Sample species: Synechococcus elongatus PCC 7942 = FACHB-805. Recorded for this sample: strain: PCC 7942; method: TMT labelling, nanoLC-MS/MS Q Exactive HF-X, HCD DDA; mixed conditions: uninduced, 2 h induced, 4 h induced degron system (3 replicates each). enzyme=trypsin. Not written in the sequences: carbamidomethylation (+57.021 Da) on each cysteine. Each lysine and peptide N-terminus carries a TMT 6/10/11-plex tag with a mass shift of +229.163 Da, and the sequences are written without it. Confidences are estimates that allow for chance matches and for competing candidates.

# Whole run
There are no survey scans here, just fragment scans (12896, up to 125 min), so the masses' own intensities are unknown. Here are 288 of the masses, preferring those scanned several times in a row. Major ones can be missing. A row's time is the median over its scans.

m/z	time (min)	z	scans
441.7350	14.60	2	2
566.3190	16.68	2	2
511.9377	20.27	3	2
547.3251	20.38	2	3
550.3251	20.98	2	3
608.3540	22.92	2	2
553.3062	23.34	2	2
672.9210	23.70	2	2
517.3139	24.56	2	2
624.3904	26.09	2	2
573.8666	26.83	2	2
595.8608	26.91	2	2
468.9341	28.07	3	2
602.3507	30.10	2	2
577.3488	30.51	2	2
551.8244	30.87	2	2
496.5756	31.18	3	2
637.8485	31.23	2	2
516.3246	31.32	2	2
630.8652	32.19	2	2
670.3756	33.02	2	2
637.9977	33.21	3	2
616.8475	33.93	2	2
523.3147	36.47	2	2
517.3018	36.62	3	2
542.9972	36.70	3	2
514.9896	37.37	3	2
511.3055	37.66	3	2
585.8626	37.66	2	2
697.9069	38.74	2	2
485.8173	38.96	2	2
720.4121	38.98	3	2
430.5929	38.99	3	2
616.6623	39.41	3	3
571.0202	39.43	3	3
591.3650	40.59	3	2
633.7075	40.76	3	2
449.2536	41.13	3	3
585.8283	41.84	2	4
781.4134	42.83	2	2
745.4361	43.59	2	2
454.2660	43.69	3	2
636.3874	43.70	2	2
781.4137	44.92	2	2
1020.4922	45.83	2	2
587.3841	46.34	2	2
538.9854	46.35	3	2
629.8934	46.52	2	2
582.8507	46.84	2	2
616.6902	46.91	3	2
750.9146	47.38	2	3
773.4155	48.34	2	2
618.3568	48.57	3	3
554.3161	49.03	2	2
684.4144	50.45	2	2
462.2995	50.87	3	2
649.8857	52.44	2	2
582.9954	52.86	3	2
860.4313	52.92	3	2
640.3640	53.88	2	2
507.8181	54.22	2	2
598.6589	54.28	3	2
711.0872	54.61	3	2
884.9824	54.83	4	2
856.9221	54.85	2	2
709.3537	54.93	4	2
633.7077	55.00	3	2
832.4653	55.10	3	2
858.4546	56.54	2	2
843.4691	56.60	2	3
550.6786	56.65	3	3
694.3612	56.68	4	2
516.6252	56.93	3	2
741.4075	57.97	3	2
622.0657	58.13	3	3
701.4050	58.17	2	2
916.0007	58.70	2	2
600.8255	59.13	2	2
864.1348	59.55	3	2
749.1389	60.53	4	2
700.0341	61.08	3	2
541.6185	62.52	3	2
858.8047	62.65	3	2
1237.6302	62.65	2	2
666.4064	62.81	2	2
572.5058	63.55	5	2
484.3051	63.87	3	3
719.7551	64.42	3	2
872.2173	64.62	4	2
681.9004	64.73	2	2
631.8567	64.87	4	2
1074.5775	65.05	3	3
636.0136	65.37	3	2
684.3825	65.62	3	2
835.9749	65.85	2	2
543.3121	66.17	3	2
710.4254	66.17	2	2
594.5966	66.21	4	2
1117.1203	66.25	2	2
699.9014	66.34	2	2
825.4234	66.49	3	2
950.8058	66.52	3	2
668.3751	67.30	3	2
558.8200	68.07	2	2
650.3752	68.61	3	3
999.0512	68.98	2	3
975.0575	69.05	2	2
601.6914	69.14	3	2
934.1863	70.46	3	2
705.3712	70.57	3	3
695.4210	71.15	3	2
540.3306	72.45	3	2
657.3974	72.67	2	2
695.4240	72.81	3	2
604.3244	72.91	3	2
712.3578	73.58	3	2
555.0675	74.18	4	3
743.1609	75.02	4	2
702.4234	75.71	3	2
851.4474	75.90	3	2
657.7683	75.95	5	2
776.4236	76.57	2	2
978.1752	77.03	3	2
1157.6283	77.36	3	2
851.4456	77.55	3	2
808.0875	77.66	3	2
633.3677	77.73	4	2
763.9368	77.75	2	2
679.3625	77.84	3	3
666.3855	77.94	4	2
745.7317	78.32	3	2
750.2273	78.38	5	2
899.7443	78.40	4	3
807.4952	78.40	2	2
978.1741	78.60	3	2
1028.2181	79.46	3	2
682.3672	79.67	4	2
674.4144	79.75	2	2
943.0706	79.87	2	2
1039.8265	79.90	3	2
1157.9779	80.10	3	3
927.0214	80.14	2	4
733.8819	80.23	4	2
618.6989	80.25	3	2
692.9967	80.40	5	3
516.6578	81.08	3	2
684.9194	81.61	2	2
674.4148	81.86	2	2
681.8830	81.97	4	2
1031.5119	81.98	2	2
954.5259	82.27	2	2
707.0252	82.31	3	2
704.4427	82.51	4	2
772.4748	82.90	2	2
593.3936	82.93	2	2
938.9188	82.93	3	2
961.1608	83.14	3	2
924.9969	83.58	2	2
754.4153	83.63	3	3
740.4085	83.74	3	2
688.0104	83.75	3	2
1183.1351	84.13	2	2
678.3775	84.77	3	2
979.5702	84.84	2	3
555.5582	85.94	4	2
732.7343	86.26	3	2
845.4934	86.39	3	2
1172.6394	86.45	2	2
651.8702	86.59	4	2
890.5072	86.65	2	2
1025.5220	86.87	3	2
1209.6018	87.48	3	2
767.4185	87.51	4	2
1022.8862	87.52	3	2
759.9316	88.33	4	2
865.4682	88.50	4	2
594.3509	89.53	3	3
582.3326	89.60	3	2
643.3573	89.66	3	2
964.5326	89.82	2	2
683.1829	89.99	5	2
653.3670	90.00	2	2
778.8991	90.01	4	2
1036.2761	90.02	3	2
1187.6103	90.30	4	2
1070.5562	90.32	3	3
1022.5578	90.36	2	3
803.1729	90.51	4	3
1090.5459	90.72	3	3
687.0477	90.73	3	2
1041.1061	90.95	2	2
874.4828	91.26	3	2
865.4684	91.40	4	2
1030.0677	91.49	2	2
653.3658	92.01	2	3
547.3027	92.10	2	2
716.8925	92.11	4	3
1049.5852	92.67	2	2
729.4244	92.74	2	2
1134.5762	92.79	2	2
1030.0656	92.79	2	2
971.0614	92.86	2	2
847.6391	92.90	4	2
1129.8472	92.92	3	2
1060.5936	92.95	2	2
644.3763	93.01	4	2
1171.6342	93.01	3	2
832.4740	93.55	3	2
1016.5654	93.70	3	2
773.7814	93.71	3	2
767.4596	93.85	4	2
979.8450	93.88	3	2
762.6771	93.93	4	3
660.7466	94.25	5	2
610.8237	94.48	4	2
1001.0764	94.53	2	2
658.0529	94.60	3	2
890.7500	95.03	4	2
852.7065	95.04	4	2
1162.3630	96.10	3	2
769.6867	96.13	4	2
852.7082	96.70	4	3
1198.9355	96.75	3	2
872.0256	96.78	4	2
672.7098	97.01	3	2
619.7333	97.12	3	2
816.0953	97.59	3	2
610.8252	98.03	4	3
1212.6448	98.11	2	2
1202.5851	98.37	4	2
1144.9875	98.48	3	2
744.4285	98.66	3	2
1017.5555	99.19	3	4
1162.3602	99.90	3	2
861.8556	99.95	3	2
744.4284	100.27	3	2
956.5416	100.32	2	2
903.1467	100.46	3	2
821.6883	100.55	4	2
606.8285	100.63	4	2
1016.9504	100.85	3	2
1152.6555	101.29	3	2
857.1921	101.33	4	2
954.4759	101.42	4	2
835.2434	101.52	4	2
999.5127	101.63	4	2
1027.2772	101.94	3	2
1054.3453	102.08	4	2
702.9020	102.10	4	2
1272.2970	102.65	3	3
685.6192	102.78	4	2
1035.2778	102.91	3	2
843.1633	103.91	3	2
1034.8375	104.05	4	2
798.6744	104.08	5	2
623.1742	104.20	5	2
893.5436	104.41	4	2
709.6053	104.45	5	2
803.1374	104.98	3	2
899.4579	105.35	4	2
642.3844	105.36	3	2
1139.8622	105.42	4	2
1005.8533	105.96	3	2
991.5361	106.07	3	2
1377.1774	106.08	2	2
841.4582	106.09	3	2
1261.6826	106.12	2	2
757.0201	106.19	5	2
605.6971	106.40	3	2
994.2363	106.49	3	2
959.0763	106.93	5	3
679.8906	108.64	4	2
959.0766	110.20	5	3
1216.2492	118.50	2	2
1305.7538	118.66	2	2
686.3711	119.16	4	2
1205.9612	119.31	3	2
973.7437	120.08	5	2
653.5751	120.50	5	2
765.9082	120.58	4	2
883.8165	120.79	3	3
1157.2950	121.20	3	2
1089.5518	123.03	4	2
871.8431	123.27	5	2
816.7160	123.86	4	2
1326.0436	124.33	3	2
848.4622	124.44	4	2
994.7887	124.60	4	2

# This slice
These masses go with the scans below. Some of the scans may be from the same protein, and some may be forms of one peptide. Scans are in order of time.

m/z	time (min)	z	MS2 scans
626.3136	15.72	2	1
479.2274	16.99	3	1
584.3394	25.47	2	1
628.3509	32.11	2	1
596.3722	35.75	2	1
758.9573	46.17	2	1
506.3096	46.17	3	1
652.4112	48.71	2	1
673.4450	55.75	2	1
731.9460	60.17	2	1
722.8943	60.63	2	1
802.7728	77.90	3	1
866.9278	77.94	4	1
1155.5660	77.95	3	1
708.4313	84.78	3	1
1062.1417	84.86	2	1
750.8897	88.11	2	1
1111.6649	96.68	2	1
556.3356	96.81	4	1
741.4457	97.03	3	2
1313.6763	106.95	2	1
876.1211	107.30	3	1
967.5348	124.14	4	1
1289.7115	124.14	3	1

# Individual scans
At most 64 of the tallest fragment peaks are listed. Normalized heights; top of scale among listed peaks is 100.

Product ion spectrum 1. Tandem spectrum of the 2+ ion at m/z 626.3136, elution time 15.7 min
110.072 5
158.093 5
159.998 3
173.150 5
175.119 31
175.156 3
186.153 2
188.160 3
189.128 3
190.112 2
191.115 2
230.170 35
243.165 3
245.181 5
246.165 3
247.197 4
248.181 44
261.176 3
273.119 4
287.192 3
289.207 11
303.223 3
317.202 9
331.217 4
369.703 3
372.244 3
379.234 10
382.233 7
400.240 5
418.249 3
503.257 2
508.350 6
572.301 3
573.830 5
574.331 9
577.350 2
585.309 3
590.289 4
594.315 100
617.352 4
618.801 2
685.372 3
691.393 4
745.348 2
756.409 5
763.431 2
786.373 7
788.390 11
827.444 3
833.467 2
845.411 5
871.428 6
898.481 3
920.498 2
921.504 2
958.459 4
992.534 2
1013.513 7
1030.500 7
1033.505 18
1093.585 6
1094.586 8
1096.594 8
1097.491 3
Leading candidate: SM[Oxidation]PTSAAADR
ID confidence: 99%
Fragment assignments:
ion	m/z
y1-NH3	158.093
y1	175.119
cleaved tag	230.170
y2-NH3	273.119
a1	289.207
b1	317.202
b2-CH4SO	400.240
y5	503.257
y6	590.289
parent-CH4SO++	594.315
b5-CH4SO	685.372
b6-CH4SO	756.409
y8	788.390
b7-CH4SO	827.444
y9-CH4SO	871.428
b8-CH4SO	898.481
b9-CH4SO	1013.513

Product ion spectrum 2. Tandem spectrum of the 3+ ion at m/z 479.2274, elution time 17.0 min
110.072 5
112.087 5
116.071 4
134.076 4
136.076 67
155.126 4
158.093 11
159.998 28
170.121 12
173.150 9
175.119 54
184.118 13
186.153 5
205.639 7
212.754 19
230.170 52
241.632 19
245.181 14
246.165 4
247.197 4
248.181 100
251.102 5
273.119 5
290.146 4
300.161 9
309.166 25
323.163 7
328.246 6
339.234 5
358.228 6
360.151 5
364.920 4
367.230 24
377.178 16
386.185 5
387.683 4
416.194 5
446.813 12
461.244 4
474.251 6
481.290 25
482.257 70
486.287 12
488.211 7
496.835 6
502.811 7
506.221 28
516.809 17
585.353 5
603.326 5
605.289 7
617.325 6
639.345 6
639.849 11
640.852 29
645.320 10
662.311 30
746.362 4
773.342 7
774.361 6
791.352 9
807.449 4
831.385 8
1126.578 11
Leading candidate: HDYEGVESDR
ID confidence: 99%
Fragment assignments:
ion	m/z
immonium H	110.072
immonium R-NH3	112.087
immonium Y	136.076
y1-NH3	158.093
y1	175.119
b1++	184.118
cleaved tag	230.170
b2++	241.632
y2-NH3	273.119
y2	290.146
b3++	323.163
a1	339.234
y3-NH3	360.151
b1	367.230
y3	377.178
b4++	387.683
b5++	416.194
b2	482.257
y4-H2O	488.211
y4	506.221
y5	605.289
a3	617.325
b3	645.320
y6	662.311
y7-H2O	773.342
b4	774.361
y7	791.352
b5	831.385

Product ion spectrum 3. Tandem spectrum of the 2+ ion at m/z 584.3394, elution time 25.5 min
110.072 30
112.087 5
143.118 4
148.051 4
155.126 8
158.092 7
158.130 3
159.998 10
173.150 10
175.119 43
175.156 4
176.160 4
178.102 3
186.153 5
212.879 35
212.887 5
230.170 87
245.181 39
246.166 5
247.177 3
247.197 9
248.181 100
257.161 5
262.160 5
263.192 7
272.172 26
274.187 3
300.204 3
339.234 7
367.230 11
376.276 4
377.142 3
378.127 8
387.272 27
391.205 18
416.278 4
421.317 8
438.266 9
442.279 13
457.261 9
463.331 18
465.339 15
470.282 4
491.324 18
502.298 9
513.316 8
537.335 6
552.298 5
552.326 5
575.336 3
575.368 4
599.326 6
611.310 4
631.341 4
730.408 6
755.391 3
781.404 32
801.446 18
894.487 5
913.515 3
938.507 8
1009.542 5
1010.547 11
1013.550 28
Leading candidate: HAVEDLVR
ID confidence: 99%
Fragment assignments:
ion	m/z
immonium H	110.072
immonium R-NH3	112.087
y1-NH3	158.092
y1	175.119
cleaved tag	230.170
y2-NH3	257.161
y2	274.187
a1	339.234
b1	367.230
y3	387.272
b5++	391.205
b2	438.266
y4	502.298
b3	537.335
parent-H2O++	575.336
y5	631.341
y6	730.408
b5	781.404
y7	801.446
b6	894.487

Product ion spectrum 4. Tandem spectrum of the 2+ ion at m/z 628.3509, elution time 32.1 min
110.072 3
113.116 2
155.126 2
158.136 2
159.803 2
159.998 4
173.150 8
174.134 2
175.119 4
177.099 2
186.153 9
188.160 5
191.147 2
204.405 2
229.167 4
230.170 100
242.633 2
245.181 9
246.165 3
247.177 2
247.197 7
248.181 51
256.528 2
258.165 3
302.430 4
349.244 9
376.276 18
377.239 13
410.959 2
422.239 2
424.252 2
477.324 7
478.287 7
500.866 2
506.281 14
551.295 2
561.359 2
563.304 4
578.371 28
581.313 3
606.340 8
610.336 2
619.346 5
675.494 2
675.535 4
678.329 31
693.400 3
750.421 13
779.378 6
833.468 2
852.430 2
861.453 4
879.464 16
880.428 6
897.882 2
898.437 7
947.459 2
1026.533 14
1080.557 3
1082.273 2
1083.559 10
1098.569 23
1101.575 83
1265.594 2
Leading candidate: FEGDTTK
ID confidence: 99%
Fragment assignments:
ion	m/z
cleaved tag	230.170
a1	349.244
y1	376.276
b1	377.239
y2	477.324
a2	478.287
b2	506.281
b3	563.304
y3	578.371
parent-H2O++	619.346
b4	678.329
y4	693.400
y5	750.421
b5	779.378
a6	852.430
y6-H2O	861.453
y6	879.464
b6	880.428

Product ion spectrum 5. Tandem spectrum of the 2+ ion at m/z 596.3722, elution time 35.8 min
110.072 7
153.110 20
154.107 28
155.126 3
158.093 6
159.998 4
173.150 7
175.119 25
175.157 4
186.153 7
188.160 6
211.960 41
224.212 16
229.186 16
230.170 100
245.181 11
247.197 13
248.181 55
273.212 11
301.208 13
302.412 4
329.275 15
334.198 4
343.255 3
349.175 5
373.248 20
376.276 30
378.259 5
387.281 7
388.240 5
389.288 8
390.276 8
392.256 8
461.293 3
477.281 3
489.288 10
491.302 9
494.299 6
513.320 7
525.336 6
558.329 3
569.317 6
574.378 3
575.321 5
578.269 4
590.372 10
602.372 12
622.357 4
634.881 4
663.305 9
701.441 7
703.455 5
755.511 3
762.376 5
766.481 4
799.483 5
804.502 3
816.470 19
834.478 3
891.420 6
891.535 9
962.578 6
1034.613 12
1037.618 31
Leading candidate: ASTLVDK
ID confidence: 99%
Fragment assignments:
ion	m/z
cleaved tag	230.170
a1	273.212
b1	301.208
y1	376.276
b2	388.240
a3	461.293
b3	489.288
y2	491.302
a4	574.378
y3	590.372
b4	602.372
b5	701.441
y4	703.455
y5	804.502
b6	816.470
y6	891.535

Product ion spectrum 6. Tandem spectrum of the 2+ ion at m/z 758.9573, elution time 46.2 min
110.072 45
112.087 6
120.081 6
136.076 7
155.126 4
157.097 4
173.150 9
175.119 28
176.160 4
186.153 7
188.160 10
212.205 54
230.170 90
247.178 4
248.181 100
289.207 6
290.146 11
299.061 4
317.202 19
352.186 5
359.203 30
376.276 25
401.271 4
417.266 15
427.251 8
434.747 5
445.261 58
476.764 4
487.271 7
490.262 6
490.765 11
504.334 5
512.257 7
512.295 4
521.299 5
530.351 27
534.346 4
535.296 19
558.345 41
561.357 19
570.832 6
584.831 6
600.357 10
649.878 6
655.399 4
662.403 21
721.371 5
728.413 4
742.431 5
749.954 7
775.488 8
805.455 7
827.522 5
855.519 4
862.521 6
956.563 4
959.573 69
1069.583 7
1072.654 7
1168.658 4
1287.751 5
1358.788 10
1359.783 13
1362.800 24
Leading candidate: SQLPSLTGQK
ID confidence: 99%
Fragment assignments:
ion	m/z
cleaved tag	230.170
a1	289.207
b1	317.202
y1	376.276
a2	417.266
b2-H2O	427.251
b2	445.261
y2	504.334
a3	530.351
b3	558.345
y3	561.357
b4	655.399
y4	662.403
b5	742.431
parent-H2O++	749.954
y5	775.488
a6	827.522
b6	855.519
y6	862.521
b7	956.563
y7	959.573
y8	1072.654

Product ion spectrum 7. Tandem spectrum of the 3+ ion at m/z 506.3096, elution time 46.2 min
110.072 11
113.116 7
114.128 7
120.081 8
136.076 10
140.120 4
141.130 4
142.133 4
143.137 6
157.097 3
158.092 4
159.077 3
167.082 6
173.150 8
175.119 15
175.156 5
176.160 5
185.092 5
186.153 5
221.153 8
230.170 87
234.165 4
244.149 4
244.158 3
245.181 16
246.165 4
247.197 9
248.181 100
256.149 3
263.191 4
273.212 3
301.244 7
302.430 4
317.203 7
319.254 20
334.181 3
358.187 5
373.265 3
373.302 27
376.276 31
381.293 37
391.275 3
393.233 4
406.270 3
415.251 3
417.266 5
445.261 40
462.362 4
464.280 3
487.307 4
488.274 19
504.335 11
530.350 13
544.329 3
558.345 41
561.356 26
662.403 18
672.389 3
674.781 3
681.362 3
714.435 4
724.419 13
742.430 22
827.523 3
The same neutral mass as scan 6, in a different charge state and at about the same time. Recurring here: scan 6's b1, b2, b3, b5, y1, y2, y3 and y4.
Leading candidate: SQLPSLTGQK
ID confidence: 99%
Fragment assignments:
ion	m/z
cleaved tag	230.170
y2-NH3++	244.158
b1	317.203
y1	376.276
a2	417.266
b2	445.261
y2-NH3	487.307
y2	504.335
a3	530.350
y3-NH3	544.329
b3	558.345
y3	561.356
y4	662.403
a5	714.435
b5-H2O	724.419
b5	742.430

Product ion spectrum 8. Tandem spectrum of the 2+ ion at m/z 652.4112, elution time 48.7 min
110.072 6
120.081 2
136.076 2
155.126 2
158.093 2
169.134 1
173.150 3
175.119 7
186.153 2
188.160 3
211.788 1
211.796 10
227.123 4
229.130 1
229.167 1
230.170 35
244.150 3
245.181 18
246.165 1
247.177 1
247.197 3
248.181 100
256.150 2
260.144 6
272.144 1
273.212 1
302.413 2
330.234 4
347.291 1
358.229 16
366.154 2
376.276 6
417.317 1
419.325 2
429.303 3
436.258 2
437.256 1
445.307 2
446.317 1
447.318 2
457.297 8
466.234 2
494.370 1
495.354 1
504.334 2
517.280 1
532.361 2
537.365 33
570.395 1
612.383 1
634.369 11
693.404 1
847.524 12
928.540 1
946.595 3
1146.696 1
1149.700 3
Leading candidate: QVPVFQK
ID confidence: 98%
Fragment assignments:
ion	m/z
immonium F	120.081
cleaved tag	230.170
a1	330.234
b1	358.229
y1	376.276
a2	429.303
b2	457.297
y2	504.334
y5	847.524
b6	928.540
y6	946.595

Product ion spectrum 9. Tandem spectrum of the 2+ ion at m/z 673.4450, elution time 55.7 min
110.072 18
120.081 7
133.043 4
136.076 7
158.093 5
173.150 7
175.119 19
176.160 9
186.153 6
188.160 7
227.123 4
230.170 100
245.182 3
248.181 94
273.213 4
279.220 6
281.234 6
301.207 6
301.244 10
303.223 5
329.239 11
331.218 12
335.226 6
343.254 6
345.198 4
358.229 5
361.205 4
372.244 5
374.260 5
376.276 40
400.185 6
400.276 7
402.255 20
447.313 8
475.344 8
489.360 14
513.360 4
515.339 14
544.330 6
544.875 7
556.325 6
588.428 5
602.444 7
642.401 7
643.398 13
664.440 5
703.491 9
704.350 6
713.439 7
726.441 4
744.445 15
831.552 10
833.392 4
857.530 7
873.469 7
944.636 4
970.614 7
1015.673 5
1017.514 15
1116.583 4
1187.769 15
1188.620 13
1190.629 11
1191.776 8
Leading candidate: TAIQTILK
ID confidence: 99%
Fragment assignments:
ion	m/z
cleaved tag	230.170
a1	303.223
b1	331.218
a2	374.260
y1	376.276
b2	402.255
y2	489.360
b3	515.339
y3	602.444
b4	643.398
parent-H2O++	664.440
y4	703.491
b5-H2O	726.441
b5	744.445
y5	831.552
b6	857.530
y6	944.636
b7	970.614
y7	1015.673
Probably co-isolated: VALEACVQAR/2 at m/z 673.38, with y1 175.119, b2 400.276, b3 513.360, b4 642.401, y6 704.350, b5 713.439, y7 833.392, b6 873.469, y9 1017.514

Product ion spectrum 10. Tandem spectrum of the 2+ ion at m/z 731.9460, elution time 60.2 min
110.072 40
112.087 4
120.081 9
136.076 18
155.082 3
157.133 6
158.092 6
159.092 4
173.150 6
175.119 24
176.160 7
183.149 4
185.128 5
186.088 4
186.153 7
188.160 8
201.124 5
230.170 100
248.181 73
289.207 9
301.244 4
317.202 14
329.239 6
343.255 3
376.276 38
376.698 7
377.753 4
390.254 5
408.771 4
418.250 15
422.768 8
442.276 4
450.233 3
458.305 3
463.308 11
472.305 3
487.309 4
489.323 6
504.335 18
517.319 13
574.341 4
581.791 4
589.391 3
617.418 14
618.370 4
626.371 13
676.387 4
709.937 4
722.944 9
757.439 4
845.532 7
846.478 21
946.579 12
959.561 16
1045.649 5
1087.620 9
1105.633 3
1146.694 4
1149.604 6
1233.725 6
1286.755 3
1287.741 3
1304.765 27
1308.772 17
Leading candidate: STVTDLLQK
ID confidence: 99%
Fragment assignments:
ion	m/z
cleaved tag	230.170
a1	289.207
b1	317.202
y1	376.276
a2	390.254
b2	418.250
y2-NH3	487.309
a3	489.323
y2	504.335
b3	517.319
y3	617.418
b4	618.370
parent-H2O++	722.944
y5	845.532
b6	846.478
y6	946.579
b7	959.561
y7	1045.649
b8	1087.620
y8	1146.694

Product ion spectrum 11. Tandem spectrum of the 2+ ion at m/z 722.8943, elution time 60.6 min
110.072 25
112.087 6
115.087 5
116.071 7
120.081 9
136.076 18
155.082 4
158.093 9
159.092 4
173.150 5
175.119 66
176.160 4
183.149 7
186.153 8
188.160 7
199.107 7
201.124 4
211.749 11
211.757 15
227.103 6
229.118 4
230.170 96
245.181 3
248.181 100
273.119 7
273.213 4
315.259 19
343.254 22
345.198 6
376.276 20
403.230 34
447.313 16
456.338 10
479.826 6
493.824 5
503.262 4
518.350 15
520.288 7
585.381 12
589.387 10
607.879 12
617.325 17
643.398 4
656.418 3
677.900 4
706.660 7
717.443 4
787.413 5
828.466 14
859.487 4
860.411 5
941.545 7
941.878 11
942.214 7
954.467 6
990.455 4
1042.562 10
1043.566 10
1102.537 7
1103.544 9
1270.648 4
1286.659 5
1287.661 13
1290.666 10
Leading candidate: ILEAGDVDLDR
ID confidence: 99%
Fragment assignments:
ion	m/z
immonium R-NH3	112.087
y1-NH3	158.093
y1	175.119
cleaved tag	230.170
y2-NH3	273.119
a1	315.259
b1	343.254
y3	403.230
b2	456.338
b3	585.381
y5	617.325
b4	656.418
b6	828.466
y8	860.411
b8	1042.562
b8 M+1	1043.566
y10	1102.537

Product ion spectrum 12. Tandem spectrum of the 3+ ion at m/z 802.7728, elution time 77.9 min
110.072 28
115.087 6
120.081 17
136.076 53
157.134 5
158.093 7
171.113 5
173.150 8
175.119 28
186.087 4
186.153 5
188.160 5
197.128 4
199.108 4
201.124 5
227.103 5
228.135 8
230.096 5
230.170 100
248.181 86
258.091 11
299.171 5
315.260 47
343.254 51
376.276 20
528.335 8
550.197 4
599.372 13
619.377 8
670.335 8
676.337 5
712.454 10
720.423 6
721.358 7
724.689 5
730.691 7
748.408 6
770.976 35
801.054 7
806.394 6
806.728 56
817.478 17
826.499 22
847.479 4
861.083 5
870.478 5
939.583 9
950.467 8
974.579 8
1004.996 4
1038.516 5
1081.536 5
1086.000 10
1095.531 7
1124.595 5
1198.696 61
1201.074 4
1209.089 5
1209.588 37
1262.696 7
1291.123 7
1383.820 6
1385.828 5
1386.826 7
Leading candidate: VAQALNLPCYETPTGWK
ID confidence: 99%
Fragment assignments:
ion	m/z
immonium Y	136.076
cleaved tag	230.170
y1	376.276
b3	528.335
b4	599.372
y3	619.377
b5	712.454
y4	720.423
y5	817.478
b6	826.499
b7	939.583

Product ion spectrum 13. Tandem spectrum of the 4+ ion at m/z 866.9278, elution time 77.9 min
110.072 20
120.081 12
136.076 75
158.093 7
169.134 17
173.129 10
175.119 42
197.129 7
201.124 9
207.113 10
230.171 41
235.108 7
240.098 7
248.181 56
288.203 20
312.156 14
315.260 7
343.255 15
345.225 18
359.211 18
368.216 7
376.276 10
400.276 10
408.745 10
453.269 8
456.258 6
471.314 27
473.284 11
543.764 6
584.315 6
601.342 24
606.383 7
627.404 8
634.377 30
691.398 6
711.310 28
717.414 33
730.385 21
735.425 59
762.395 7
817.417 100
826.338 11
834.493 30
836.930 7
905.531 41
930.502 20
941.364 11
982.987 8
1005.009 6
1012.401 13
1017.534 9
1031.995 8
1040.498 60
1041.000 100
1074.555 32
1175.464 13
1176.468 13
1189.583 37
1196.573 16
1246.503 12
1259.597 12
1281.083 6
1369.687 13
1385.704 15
Leading candidate: LGAYTVAYADDFRYEDPVDGSISEQQGIR
ID confidence: 99%
Fragment assignments:
ion	m/z
immonium F	120.081
immonium Y	136.076
y1-NH3	158.093
internal PV-CO	169.134
internal TV-CO	173.129
y1	175.119
internal PV	197.129
internal TV	201.124
internal AY-CO	207.113
cleaved tag	230.171
internal AY	235.108
y2	288.203
internal DPV	312.156
a1	315.260
b1	343.255
y3	345.225
b2	400.276
y4-NH3	456.258
b3	471.314
y4	473.284
y5-NH3	584.315
y5	601.342
a4	606.383
b4	634.377
b5-H2O	717.414
y6	730.385
b5	735.425
y7	817.417
b6	834.493
b13++	836.930
b7	905.531
y8	930.502
b15++	982.987
y9	1017.534
b16++	1040.498
b16++ M+1	1041.000
y10	1074.555
y11	1189.583
b21-NH3++	1259.597
b11	1369.687
y13	1385.704

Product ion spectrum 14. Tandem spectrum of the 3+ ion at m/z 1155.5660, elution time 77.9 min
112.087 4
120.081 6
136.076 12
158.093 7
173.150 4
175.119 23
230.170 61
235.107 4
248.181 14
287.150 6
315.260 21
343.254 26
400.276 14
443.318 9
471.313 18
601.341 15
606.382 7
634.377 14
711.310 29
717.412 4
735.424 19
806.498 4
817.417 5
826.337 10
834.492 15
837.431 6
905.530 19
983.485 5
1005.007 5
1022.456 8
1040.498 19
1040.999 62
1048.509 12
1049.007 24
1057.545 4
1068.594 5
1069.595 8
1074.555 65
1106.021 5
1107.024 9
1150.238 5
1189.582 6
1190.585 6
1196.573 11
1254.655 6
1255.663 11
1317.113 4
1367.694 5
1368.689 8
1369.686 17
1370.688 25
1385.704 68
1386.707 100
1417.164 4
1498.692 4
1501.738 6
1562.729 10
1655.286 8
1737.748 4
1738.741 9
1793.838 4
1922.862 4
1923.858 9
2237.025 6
Same neutral mass as scan 13, in a different charge state and at about the same time. Recurring here: that scan's b11, b16++, y1, y5, y7, y10, y11 and y13.
Leading candidate: LGAYTVAYADDFRYEDPVDGSISEQQGIR
ID confidence: 99%
Fragment assignments:
ion	m/z
immonium R-NH3	112.087
immonium F	120.081
immonium Y	136.076
y1-NH3	158.093
y1	175.119
cleaved tag	230.170
internal AY	235.107
a1	315.260
b1	343.254
b2	400.276
a3	443.318
b3	471.313
y5	601.341
a4	606.382
b4	634.377
b5-H2O	717.412
b5	735.424
a6	806.498
y7	817.417
b6	834.492
b7	905.530
b16++	1040.498
y18++	1048.509
y18++ M+1	1049.007
b8	1068.594
y10	1074.555
y19++	1106.021
y11	1189.582
y11 M+1	1190.585
b10	1254.655
y13-H2O	1367.694
y13-NH3	1368.689
b11	1369.686
b11 M+1	1370.688
y13	1385.704
y13 M+1	1386.707

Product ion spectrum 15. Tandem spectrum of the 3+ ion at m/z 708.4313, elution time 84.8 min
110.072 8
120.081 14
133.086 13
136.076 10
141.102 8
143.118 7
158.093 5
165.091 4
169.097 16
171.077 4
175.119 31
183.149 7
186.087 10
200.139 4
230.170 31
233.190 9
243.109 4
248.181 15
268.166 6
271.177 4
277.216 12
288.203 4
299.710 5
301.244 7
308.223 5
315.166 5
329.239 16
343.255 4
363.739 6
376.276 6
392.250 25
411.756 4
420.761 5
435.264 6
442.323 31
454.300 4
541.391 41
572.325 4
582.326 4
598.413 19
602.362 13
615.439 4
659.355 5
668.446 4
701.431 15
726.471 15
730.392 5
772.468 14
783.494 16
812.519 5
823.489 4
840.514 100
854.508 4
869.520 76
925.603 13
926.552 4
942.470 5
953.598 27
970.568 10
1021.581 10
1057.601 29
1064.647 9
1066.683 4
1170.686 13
Leading candidate: VLVGQGGILSTPAVSNLIR
ID confidence: 99%
Fragment assignments:
ion	m/z
internal PA-CO	141.102
y1-NH3	158.093
internal PA	169.097
y1	175.119
internal GQ	186.087
cleaved tag	230.170
internal GQG	243.109
internal PAV	268.166
y2-NH3	271.177
y2	288.203
a1	301.244
internal SNL	315.166
b1	329.239
y8++	435.264
b2	442.323
b3	541.391
internal PAVSNL	582.326
b4	598.413
y5	602.362
y6	701.431
b5	726.471
y7	772.468
b6	783.494
a7	812.519
b7-NH3	823.489
b7	840.514
y8	869.520
a8	925.603
b8	953.598
y9	970.568
y10	1057.601
b9	1066.683
y11	1170.686

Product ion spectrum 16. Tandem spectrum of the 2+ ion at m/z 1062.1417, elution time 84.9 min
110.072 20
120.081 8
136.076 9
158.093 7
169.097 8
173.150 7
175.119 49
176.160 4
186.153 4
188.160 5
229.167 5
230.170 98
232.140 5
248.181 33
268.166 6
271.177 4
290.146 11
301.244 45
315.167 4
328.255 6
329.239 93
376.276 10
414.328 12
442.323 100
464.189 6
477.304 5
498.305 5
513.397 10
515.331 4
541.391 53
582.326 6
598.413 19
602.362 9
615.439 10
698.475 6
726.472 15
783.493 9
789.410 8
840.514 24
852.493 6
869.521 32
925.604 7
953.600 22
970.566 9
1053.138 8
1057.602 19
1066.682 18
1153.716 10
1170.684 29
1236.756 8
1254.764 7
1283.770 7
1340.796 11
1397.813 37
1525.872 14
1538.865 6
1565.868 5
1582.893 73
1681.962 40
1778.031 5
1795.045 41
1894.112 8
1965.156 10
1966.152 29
Same neutral mass as scan 15, in a different charge state and at about the same time. The peaks in common include that scan's b8, b9, y1, y5, y8, y9, y10 and y11.
Leading candidate: VLVGQGGILSTPAVSNLIR
ID confidence: 99%
Fragment assignments:
ion	m/z
y1-NH3	158.093
internal PA	169.097
y1	175.119
cleaved tag	230.170
internal PAV	268.166
y2-NH3	271.177
a1	301.244
internal SNL	315.167
b1	329.239
a2	414.328
b2	442.323
y4-NH3	498.305
a3	513.397
y4	515.331
b3	541.391
internal PAVSNL	582.326
b4	598.413
y5	602.362
a5	698.475
b5	726.472
b6	783.493
b7	840.514
y8-NH3	852.493
y8	869.521
a8	925.604
b8	953.600
y9	970.566
parent-H2O++	1053.138
y10	1057.602
b9	1066.682
b10	1153.716
y11	1170.684
b11-H2O	1236.756
b11	1254.764
y12	1283.770
y13	1340.796
y14	1397.813
y15	1525.872
y16-NH3	1565.868
y16	1582.893
y17	1681.962
y18-NH3	1778.031
y18	1795.045

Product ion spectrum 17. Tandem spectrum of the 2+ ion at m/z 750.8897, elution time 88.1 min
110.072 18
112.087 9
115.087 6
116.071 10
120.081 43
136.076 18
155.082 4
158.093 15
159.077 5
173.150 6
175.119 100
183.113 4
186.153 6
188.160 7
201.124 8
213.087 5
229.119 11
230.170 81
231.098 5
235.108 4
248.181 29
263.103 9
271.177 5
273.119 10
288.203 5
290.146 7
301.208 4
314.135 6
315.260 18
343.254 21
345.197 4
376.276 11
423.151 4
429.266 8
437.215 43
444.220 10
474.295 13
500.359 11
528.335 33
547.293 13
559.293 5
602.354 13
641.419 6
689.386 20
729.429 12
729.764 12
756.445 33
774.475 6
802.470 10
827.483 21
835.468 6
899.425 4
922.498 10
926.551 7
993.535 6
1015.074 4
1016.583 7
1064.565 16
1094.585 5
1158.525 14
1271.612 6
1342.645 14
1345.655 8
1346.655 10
Leading candidate: LMQSLFDFDR
ID confidence: 99%
Fragment assignments:
ion	m/z
immonium R-NH3	112.087
immonium F	120.081
y1-NH3	158.093
y1	175.119
cleaved tag	230.170
y2-NH3	273.119
y2	290.146
a1	315.260
b1	343.254
y3	437.215
b2	474.295
b3	602.354
b4	689.386
a5	774.475
b5	802.470
y7	899.425
b7	1064.565
y9	1158.525

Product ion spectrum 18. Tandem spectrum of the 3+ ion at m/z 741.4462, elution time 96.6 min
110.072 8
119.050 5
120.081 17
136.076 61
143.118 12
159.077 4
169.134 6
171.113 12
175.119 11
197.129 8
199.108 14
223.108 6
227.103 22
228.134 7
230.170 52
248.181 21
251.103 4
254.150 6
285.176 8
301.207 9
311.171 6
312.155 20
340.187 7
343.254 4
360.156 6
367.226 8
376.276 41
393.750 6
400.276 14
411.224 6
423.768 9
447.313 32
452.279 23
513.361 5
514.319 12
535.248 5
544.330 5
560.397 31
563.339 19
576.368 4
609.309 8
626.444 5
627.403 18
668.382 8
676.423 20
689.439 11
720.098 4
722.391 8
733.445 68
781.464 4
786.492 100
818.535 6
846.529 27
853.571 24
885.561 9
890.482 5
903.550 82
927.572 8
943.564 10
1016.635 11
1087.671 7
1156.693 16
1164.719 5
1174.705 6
Leading candidate: AVYLGIGLASYVPELAK
ID confidence: 99%
Fragment assignments:
ion	m/z
immonium Y	136.076
internal LG-CO	143.118
internal AS	159.077
internal VP-CO	169.134
internal LG	171.113
internal VP	197.129
internal PE-CO	199.108
internal SY-CO	223.108
internal PE	227.103
internal GIG	228.134
cleaved tag	230.170
internal SY	251.103
b1	301.207
internal PEL	340.187
y1	376.276
y5++	393.750
b2	400.276
internal PELA	411.224
y2	447.313
y3	560.397
b3	563.339
b4	676.423
y4	689.439
b5	733.445
y5	786.492
a6	818.535
b6	846.529
y6	885.561
b7	903.550
b8	1016.635
b9	1087.671
b10-H2O	1156.693
b10	1174.705

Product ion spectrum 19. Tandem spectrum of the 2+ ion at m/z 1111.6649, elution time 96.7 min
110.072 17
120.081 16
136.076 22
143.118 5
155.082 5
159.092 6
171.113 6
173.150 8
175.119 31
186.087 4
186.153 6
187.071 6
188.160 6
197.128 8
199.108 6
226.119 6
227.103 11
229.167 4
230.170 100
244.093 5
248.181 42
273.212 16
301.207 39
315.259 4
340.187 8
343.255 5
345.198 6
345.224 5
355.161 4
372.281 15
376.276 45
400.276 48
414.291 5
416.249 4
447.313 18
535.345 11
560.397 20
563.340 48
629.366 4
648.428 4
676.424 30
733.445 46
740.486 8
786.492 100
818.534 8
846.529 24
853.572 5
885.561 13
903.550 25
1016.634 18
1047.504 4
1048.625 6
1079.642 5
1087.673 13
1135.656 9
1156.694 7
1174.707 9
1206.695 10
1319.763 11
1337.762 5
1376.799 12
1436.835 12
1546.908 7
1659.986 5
The same neutral mass as scan 18, in a different charge state and at about the same time. The peaks in common include scan 18's b8, b9, b10, y1, y2, y3, y5 and y6.
Leading candidate: AVYLGIGLASYVPELAK
ID confidence: 99%
Fragment assignments:
ion	m/z
immonium Y	136.076
internal LG-CO	143.118
internal LG	171.113
internal VP	197.128
internal PE-CO	199.108
internal PE	227.103
cleaved tag	230.170
a1	273.212
b1	301.207
internal PEL	340.187
a2	372.281
y1	376.276
b2	400.276
y2	447.313
a3	535.345
y3	560.397
b3	563.340
a4	648.428
b4	676.424
b5	733.445
y5	786.492
a6	818.534
b6	846.529
y6	885.561
b7	903.550
b8	1016.634
y7	1048.625
b9	1087.673
y8	1135.656
b10-H2O	1156.694
b10	1174.707
y9	1206.695
b11	1337.762
y11	1376.799
b12	1436.835
y13	1546.908
y14	1659.986

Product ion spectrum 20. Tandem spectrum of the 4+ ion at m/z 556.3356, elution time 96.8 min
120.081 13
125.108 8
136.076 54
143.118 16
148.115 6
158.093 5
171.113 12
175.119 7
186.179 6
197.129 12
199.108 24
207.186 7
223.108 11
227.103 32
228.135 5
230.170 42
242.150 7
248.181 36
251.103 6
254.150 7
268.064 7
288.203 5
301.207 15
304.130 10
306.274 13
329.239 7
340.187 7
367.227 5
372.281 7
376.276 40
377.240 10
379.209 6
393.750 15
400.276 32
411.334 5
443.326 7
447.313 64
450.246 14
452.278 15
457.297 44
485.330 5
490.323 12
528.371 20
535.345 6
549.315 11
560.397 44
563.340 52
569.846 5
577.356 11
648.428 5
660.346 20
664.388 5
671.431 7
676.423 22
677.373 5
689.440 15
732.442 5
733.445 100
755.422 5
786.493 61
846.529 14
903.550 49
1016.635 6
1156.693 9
Same neutral mass as scan 19, at another charge and at about the same time. Shared peaks include scan 19's b5, b6, b7, b8, y1, y2, y3 and y5.
Leading candidate: AVYLGIGLASYVPELAK
ID confidence: 99%
Fragment assignments:
ion	m/z
immonium Y	136.076
internal LG-CO	143.118
internal LG	171.113
internal VP	197.129
internal PE-CO	199.108
internal SY-CO	223.108
internal PE	227.103
internal GIG	228.135
cleaved tag	230.170
internal GLA	242.150
internal SY	251.103
b1	301.207
internal PEL	340.187
a2	372.281
y1	376.276
y5++	393.750
b2	400.276
y2	447.313
a3	535.345
y3	560.397
b3	563.340
a4	648.428
y4-H2O	671.431
b4	676.423
y4	689.440
b5	733.445
y5	786.493
b6	846.529
b7	903.550
b8	1016.635
b10-H2O	1156.693

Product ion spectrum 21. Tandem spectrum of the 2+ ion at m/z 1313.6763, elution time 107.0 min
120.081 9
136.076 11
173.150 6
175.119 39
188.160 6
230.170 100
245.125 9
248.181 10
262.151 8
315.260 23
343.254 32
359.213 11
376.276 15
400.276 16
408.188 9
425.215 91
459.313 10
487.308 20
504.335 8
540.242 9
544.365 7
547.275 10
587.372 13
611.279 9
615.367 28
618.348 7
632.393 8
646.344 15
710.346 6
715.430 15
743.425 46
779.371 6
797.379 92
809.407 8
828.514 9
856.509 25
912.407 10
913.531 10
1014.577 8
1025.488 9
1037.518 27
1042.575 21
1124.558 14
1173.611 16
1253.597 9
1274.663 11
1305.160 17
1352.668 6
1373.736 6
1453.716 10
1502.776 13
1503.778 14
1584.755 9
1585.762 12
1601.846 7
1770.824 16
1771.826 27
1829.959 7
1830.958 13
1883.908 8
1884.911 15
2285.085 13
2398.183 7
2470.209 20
Leading candidate: LGSQQLGEMTVEVIDSVADYSR
ID confidence: 90%
Fragment assignments:
ion	m/z
immonium Y	136.076
y1	175.119
cleaved tag	230.170
y2-NH3	245.125
y2	262.151
a1	315.260
b1	343.254
b2	400.276
y3-NH3	408.188
y3	425.215
a3	459.313
b3	487.308
y4	540.242
a4	587.372
y5	611.279
b4	615.367
y6	710.346
a5	715.430
b5	743.425
y7-H2O	779.371
y7	797.379
a6	828.514
b6	856.509
y8	912.407
b7	913.531
a8	1014.577
y9	1025.488
b8	1042.575
y10	1124.558
b9	1173.611
y11	1253.597
b10	1274.663
parent-NH3++	1305.160
y12	1352.668
b11	1373.736
y13	1453.716
b12	1502.776
b12 M+1	1503.778
y14	1584.755
y14 M+1	1585.762
b13	1601.846
y16	1770.824
y16 M+1	1771.826
b15	1829.959
b15 M+1	1830.958
y17	1883.908
y17 M+1	1884.911

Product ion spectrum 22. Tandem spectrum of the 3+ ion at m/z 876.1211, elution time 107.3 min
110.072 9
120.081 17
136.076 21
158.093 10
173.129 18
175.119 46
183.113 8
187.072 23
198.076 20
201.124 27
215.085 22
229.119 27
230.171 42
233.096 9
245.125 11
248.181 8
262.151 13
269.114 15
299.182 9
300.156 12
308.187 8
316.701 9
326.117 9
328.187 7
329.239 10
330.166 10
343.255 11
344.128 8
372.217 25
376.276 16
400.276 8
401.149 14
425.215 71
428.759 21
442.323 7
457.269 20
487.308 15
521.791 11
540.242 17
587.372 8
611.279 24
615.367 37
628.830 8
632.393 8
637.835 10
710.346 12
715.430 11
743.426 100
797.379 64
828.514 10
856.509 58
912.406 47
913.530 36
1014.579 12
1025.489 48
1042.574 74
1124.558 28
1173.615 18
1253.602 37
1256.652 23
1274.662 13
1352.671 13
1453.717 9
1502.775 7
The same neutral mass as scan 21, in a different charge state and at about the same time. Shared peaks include scan 21's y6, y7, y8, y9, y10, y11, y12 and y13.
Leading candidate: LGSQQLGEMTVEVIDSVADYSR
ID confidence: 90%
Fragment assignments:
ion	m/z
immonium Y	136.076
y1-NH3	158.093
internal TV-CO	173.129
y1	175.119
internal TV-H2O	183.113
internal GE	187.072
internal TV	201.124
internal MT-H2O	215.085
internal VE	229.119
cleaved tag	230.171
internal MT	233.096
y2-NH3	245.125
y2	262.151
internal LGE	300.156
internal VEV	328.187
internal TVE	330.166
b1	343.255
b2	400.276
y3	425.215
b3	487.308
y4	540.242
a4	587.372
y5	611.279
b4	615.367
y6	710.346
a5	715.430
b5	743.426
y7	797.379
a6	828.514
b6	856.509
y8	912.406
b7	913.530
a8	1014.579
y9	1025.489
b8	1042.574
y10	1124.558
b9	1173.615
y11	1253.602
b10-H2O	1256.652
b10	1274.662
y12	1352.671
y13	1453.717
b12	1502.775

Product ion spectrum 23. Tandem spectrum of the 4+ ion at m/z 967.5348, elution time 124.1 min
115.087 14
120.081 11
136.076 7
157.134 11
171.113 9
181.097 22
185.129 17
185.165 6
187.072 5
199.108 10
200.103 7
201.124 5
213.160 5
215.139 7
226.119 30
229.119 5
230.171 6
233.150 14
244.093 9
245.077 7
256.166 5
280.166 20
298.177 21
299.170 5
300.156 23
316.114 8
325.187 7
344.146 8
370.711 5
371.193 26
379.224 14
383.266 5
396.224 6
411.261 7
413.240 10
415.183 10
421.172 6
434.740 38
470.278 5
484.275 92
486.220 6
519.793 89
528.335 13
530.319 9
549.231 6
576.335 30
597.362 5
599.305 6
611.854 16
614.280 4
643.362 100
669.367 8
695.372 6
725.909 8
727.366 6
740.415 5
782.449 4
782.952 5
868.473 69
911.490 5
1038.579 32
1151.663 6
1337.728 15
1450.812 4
Leading candidate: QGLDPQVALADLIAIADEVAQITTLTGFDQPTVIT
ID confidence: 90%
Fragment assignments:
ion	m/z
immonium F	120.081
y2-H2O	215.139
cleaved tag	230.171
y2	233.150
internal ALA	256.166
internal PTV-H2O	280.166
internal PTV	298.177
internal QVA	299.170
internal LAD	300.156
internal ADE	316.114
internal PQV	325.187
internal DEV	344.146
internal ALAD	371.193
internal PQVA	396.224
internal PTVI	411.261
internal LADL	413.240
internal ADEV	415.183
internal TGFD	421.172
b3	528.335
y5	530.319
b4	643.362
b5	740.415
b6	868.473
b8	1038.579
b9	1151.663
b11	1337.728
b12	1450.812

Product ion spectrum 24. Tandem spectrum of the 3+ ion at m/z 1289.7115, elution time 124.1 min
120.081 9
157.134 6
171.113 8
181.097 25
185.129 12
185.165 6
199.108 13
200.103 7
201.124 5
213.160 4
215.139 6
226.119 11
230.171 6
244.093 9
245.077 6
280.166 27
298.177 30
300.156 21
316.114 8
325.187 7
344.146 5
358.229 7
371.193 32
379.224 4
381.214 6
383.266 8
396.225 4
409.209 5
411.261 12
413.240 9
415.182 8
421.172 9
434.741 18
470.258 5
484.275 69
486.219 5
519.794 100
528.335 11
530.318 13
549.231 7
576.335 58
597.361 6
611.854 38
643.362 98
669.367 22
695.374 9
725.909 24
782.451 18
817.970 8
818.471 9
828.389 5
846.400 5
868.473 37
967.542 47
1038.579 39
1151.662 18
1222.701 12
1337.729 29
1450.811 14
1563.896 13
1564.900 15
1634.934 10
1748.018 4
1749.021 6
The same neutral mass as scan 23, in a different charge state and at about the same time. Recurring here: that scan's b3, b4, b6, b8, b9, b11, b12 and y5.
Leading candidate: QGLDPQVALADLIAIADEVAQITTLTGFDQPTVIT
ID confidence: 90%
Fragment assignments:
ion	m/z
immonium F	120.081
y2-H2O	215.139
cleaved tag	230.171
internal PTV-H2O	280.166
internal PTV	298.177
internal LAD	300.156
internal ADE	316.114
internal PQV	325.187
internal DEV	344.146
b1	358.229
internal ALAD	371.193
internal PQVA	396.225
internal PTVI	411.261
internal LADL	413.240
internal ADEV	415.182
internal TGFD	421.172
b3	528.335
y5	530.318
b4	643.362
b6	868.473
b7	967.542
b8	1038.579
b9	1151.662
b10	1222.701
b11	1337.729
b12	1450.811
b13	1563.896
b13 M+1	1564.900
b14	1634.934
b15	1748.018
b15 M+1	1749.021

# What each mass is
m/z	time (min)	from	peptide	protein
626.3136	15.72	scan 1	SM[Oxidation]PTSAAADR	phosphoglucomutase (alpha-D-glucose-1,6-bisphosphate-dependent) (Q31RY1)
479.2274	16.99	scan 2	HDYEGVESDR	phosphoglucomutase (alpha-D-glucose-1,6-bisphosphate-dependent) (Q31RY1)
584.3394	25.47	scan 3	HAVEDLVR	Uncharacterized protein (Q31KK9)
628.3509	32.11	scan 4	FEGDTTK	phosphoglucomutase (alpha-D-glucose-1,6-bisphosphate-dependent) (Q31RY1)
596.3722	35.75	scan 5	ASTLVDK	phosphoglucomutase (alpha-D-glucose-1,6-bisphosphate-dependent) (Q31RY1)
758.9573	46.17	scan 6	SQLPSLTGQK	phosphoglucomutase (alpha-D-glucose-1,6-bisphosphate-dependent) (Q31RY1)
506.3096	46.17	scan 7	SQLPSLTGQK	phosphoglucomutase (alpha-D-glucose-1,6-bisphosphate-dependent) (Q31RY1)
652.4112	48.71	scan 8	QVPVFQK	phosphoglucomutase (alpha-D-glucose-1,6-bisphosphate-dependent) (Q31RY1)
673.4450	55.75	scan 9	TAIQTILK	phosphoglucomutase (alpha-D-glucose-1,6-bisphosphate-dependent) (Q31RY1)
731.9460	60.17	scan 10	STVTDLLQK	Uncharacterized protein (Q31KK9)
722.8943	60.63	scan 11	ILEAGDVDLDR	phosphoglucomutase (alpha-D-glucose-1,6-bisphosphate-dependent) (Q31RY1)
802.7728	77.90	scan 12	VAQALNLPCYETPTGWK	phosphoglucomutase (alpha-D-glucose-1,6-bisphosphate-dependent) (Q31RY1)
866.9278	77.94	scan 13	LGAYTVAYADDFRYEDPVDGSISEQQGIR	phosphoglucomutase (alpha-D-glucose-1,6-bisphosphate-dependent) (Q31RY1)
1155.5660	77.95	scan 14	LGAYTVAYADDFRYEDPVDGSISEQQGIR	phosphoglucomutase (alpha-D-glucose-1,6-bisphosphate-dependent) (Q31RY1)
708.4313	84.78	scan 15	VLVGQGGILSTPAVSNLIR	phosphoglucomutase (alpha-D-glucose-1,6-bisphosphate-dependent) (Q31RY1)
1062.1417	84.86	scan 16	VLVGQGGILSTPAVSNLIR	phosphoglucomutase (alpha-D-glucose-1,6-bisphosphate-dependent) (Q31RY1)
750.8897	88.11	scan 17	LMQSLFDFDR	phosphoglucomutase (alpha-D-glucose-1,6-bisphosphate-dependent) (Q31RY1)
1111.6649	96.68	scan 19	AVYLGIGLASYVPELAK	Uncharacterized protein (Q31KK9)
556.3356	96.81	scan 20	AVYLGIGLASYVPELAK	Uncharacterized protein (Q31KK9)
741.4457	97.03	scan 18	AVYLGIGLASYVPELAK	Uncharacterized protein (Q31KK9)
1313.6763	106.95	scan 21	LGSQQLGEMTVEVIDSVADYSR	phosphoglucomutase (alpha-D-glucose-1,6-bisphosphate-dependent) (Q31RY1)
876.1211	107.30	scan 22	LGSQQLGEMTVEVIDSVADYSR	phosphoglucomutase (alpha-D-glucose-1,6-bisphosphate-dependent) (Q31RY1)
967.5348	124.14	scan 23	QGLDPQVALADLIAIADEVAQITTLTGFDQPTVIT	phosphoglucomutase (alpha-D-glucose-1,6-bisphosphate-dependent) (Q31RY1)
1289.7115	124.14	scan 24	QGLDPQVALADLIAIADEVAQITTLTGFDQPTVIT	phosphoglucomutase (alpha-D-glucose-1,6-bisphosphate-dependent) (Q31RY1)

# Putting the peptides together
- Scans 1, 2, 4, 5, 6, 7, 8, 9, 11, 12, 13, 14, 15, 16, 17, 21, 22, 23 and 24: 14 peptides of phosphoglucomutase (alpha-D-glucose-1,6-bisphosphate-dependent) (Synpcc7942_0156, Q31RY1). These scans cover residues 24-30, 65-72, 82-100, 155-197, 321-347, 415-431, 434-472 and 502-543 of its 543 residues.
- Scans 3, 10, 18, 19 and 20: 3 peptides of Uncharacterized protein (Synpcc7942_2380, Q31KK9). These scans cover residues 2-27 and 58-65 of its 142 residues.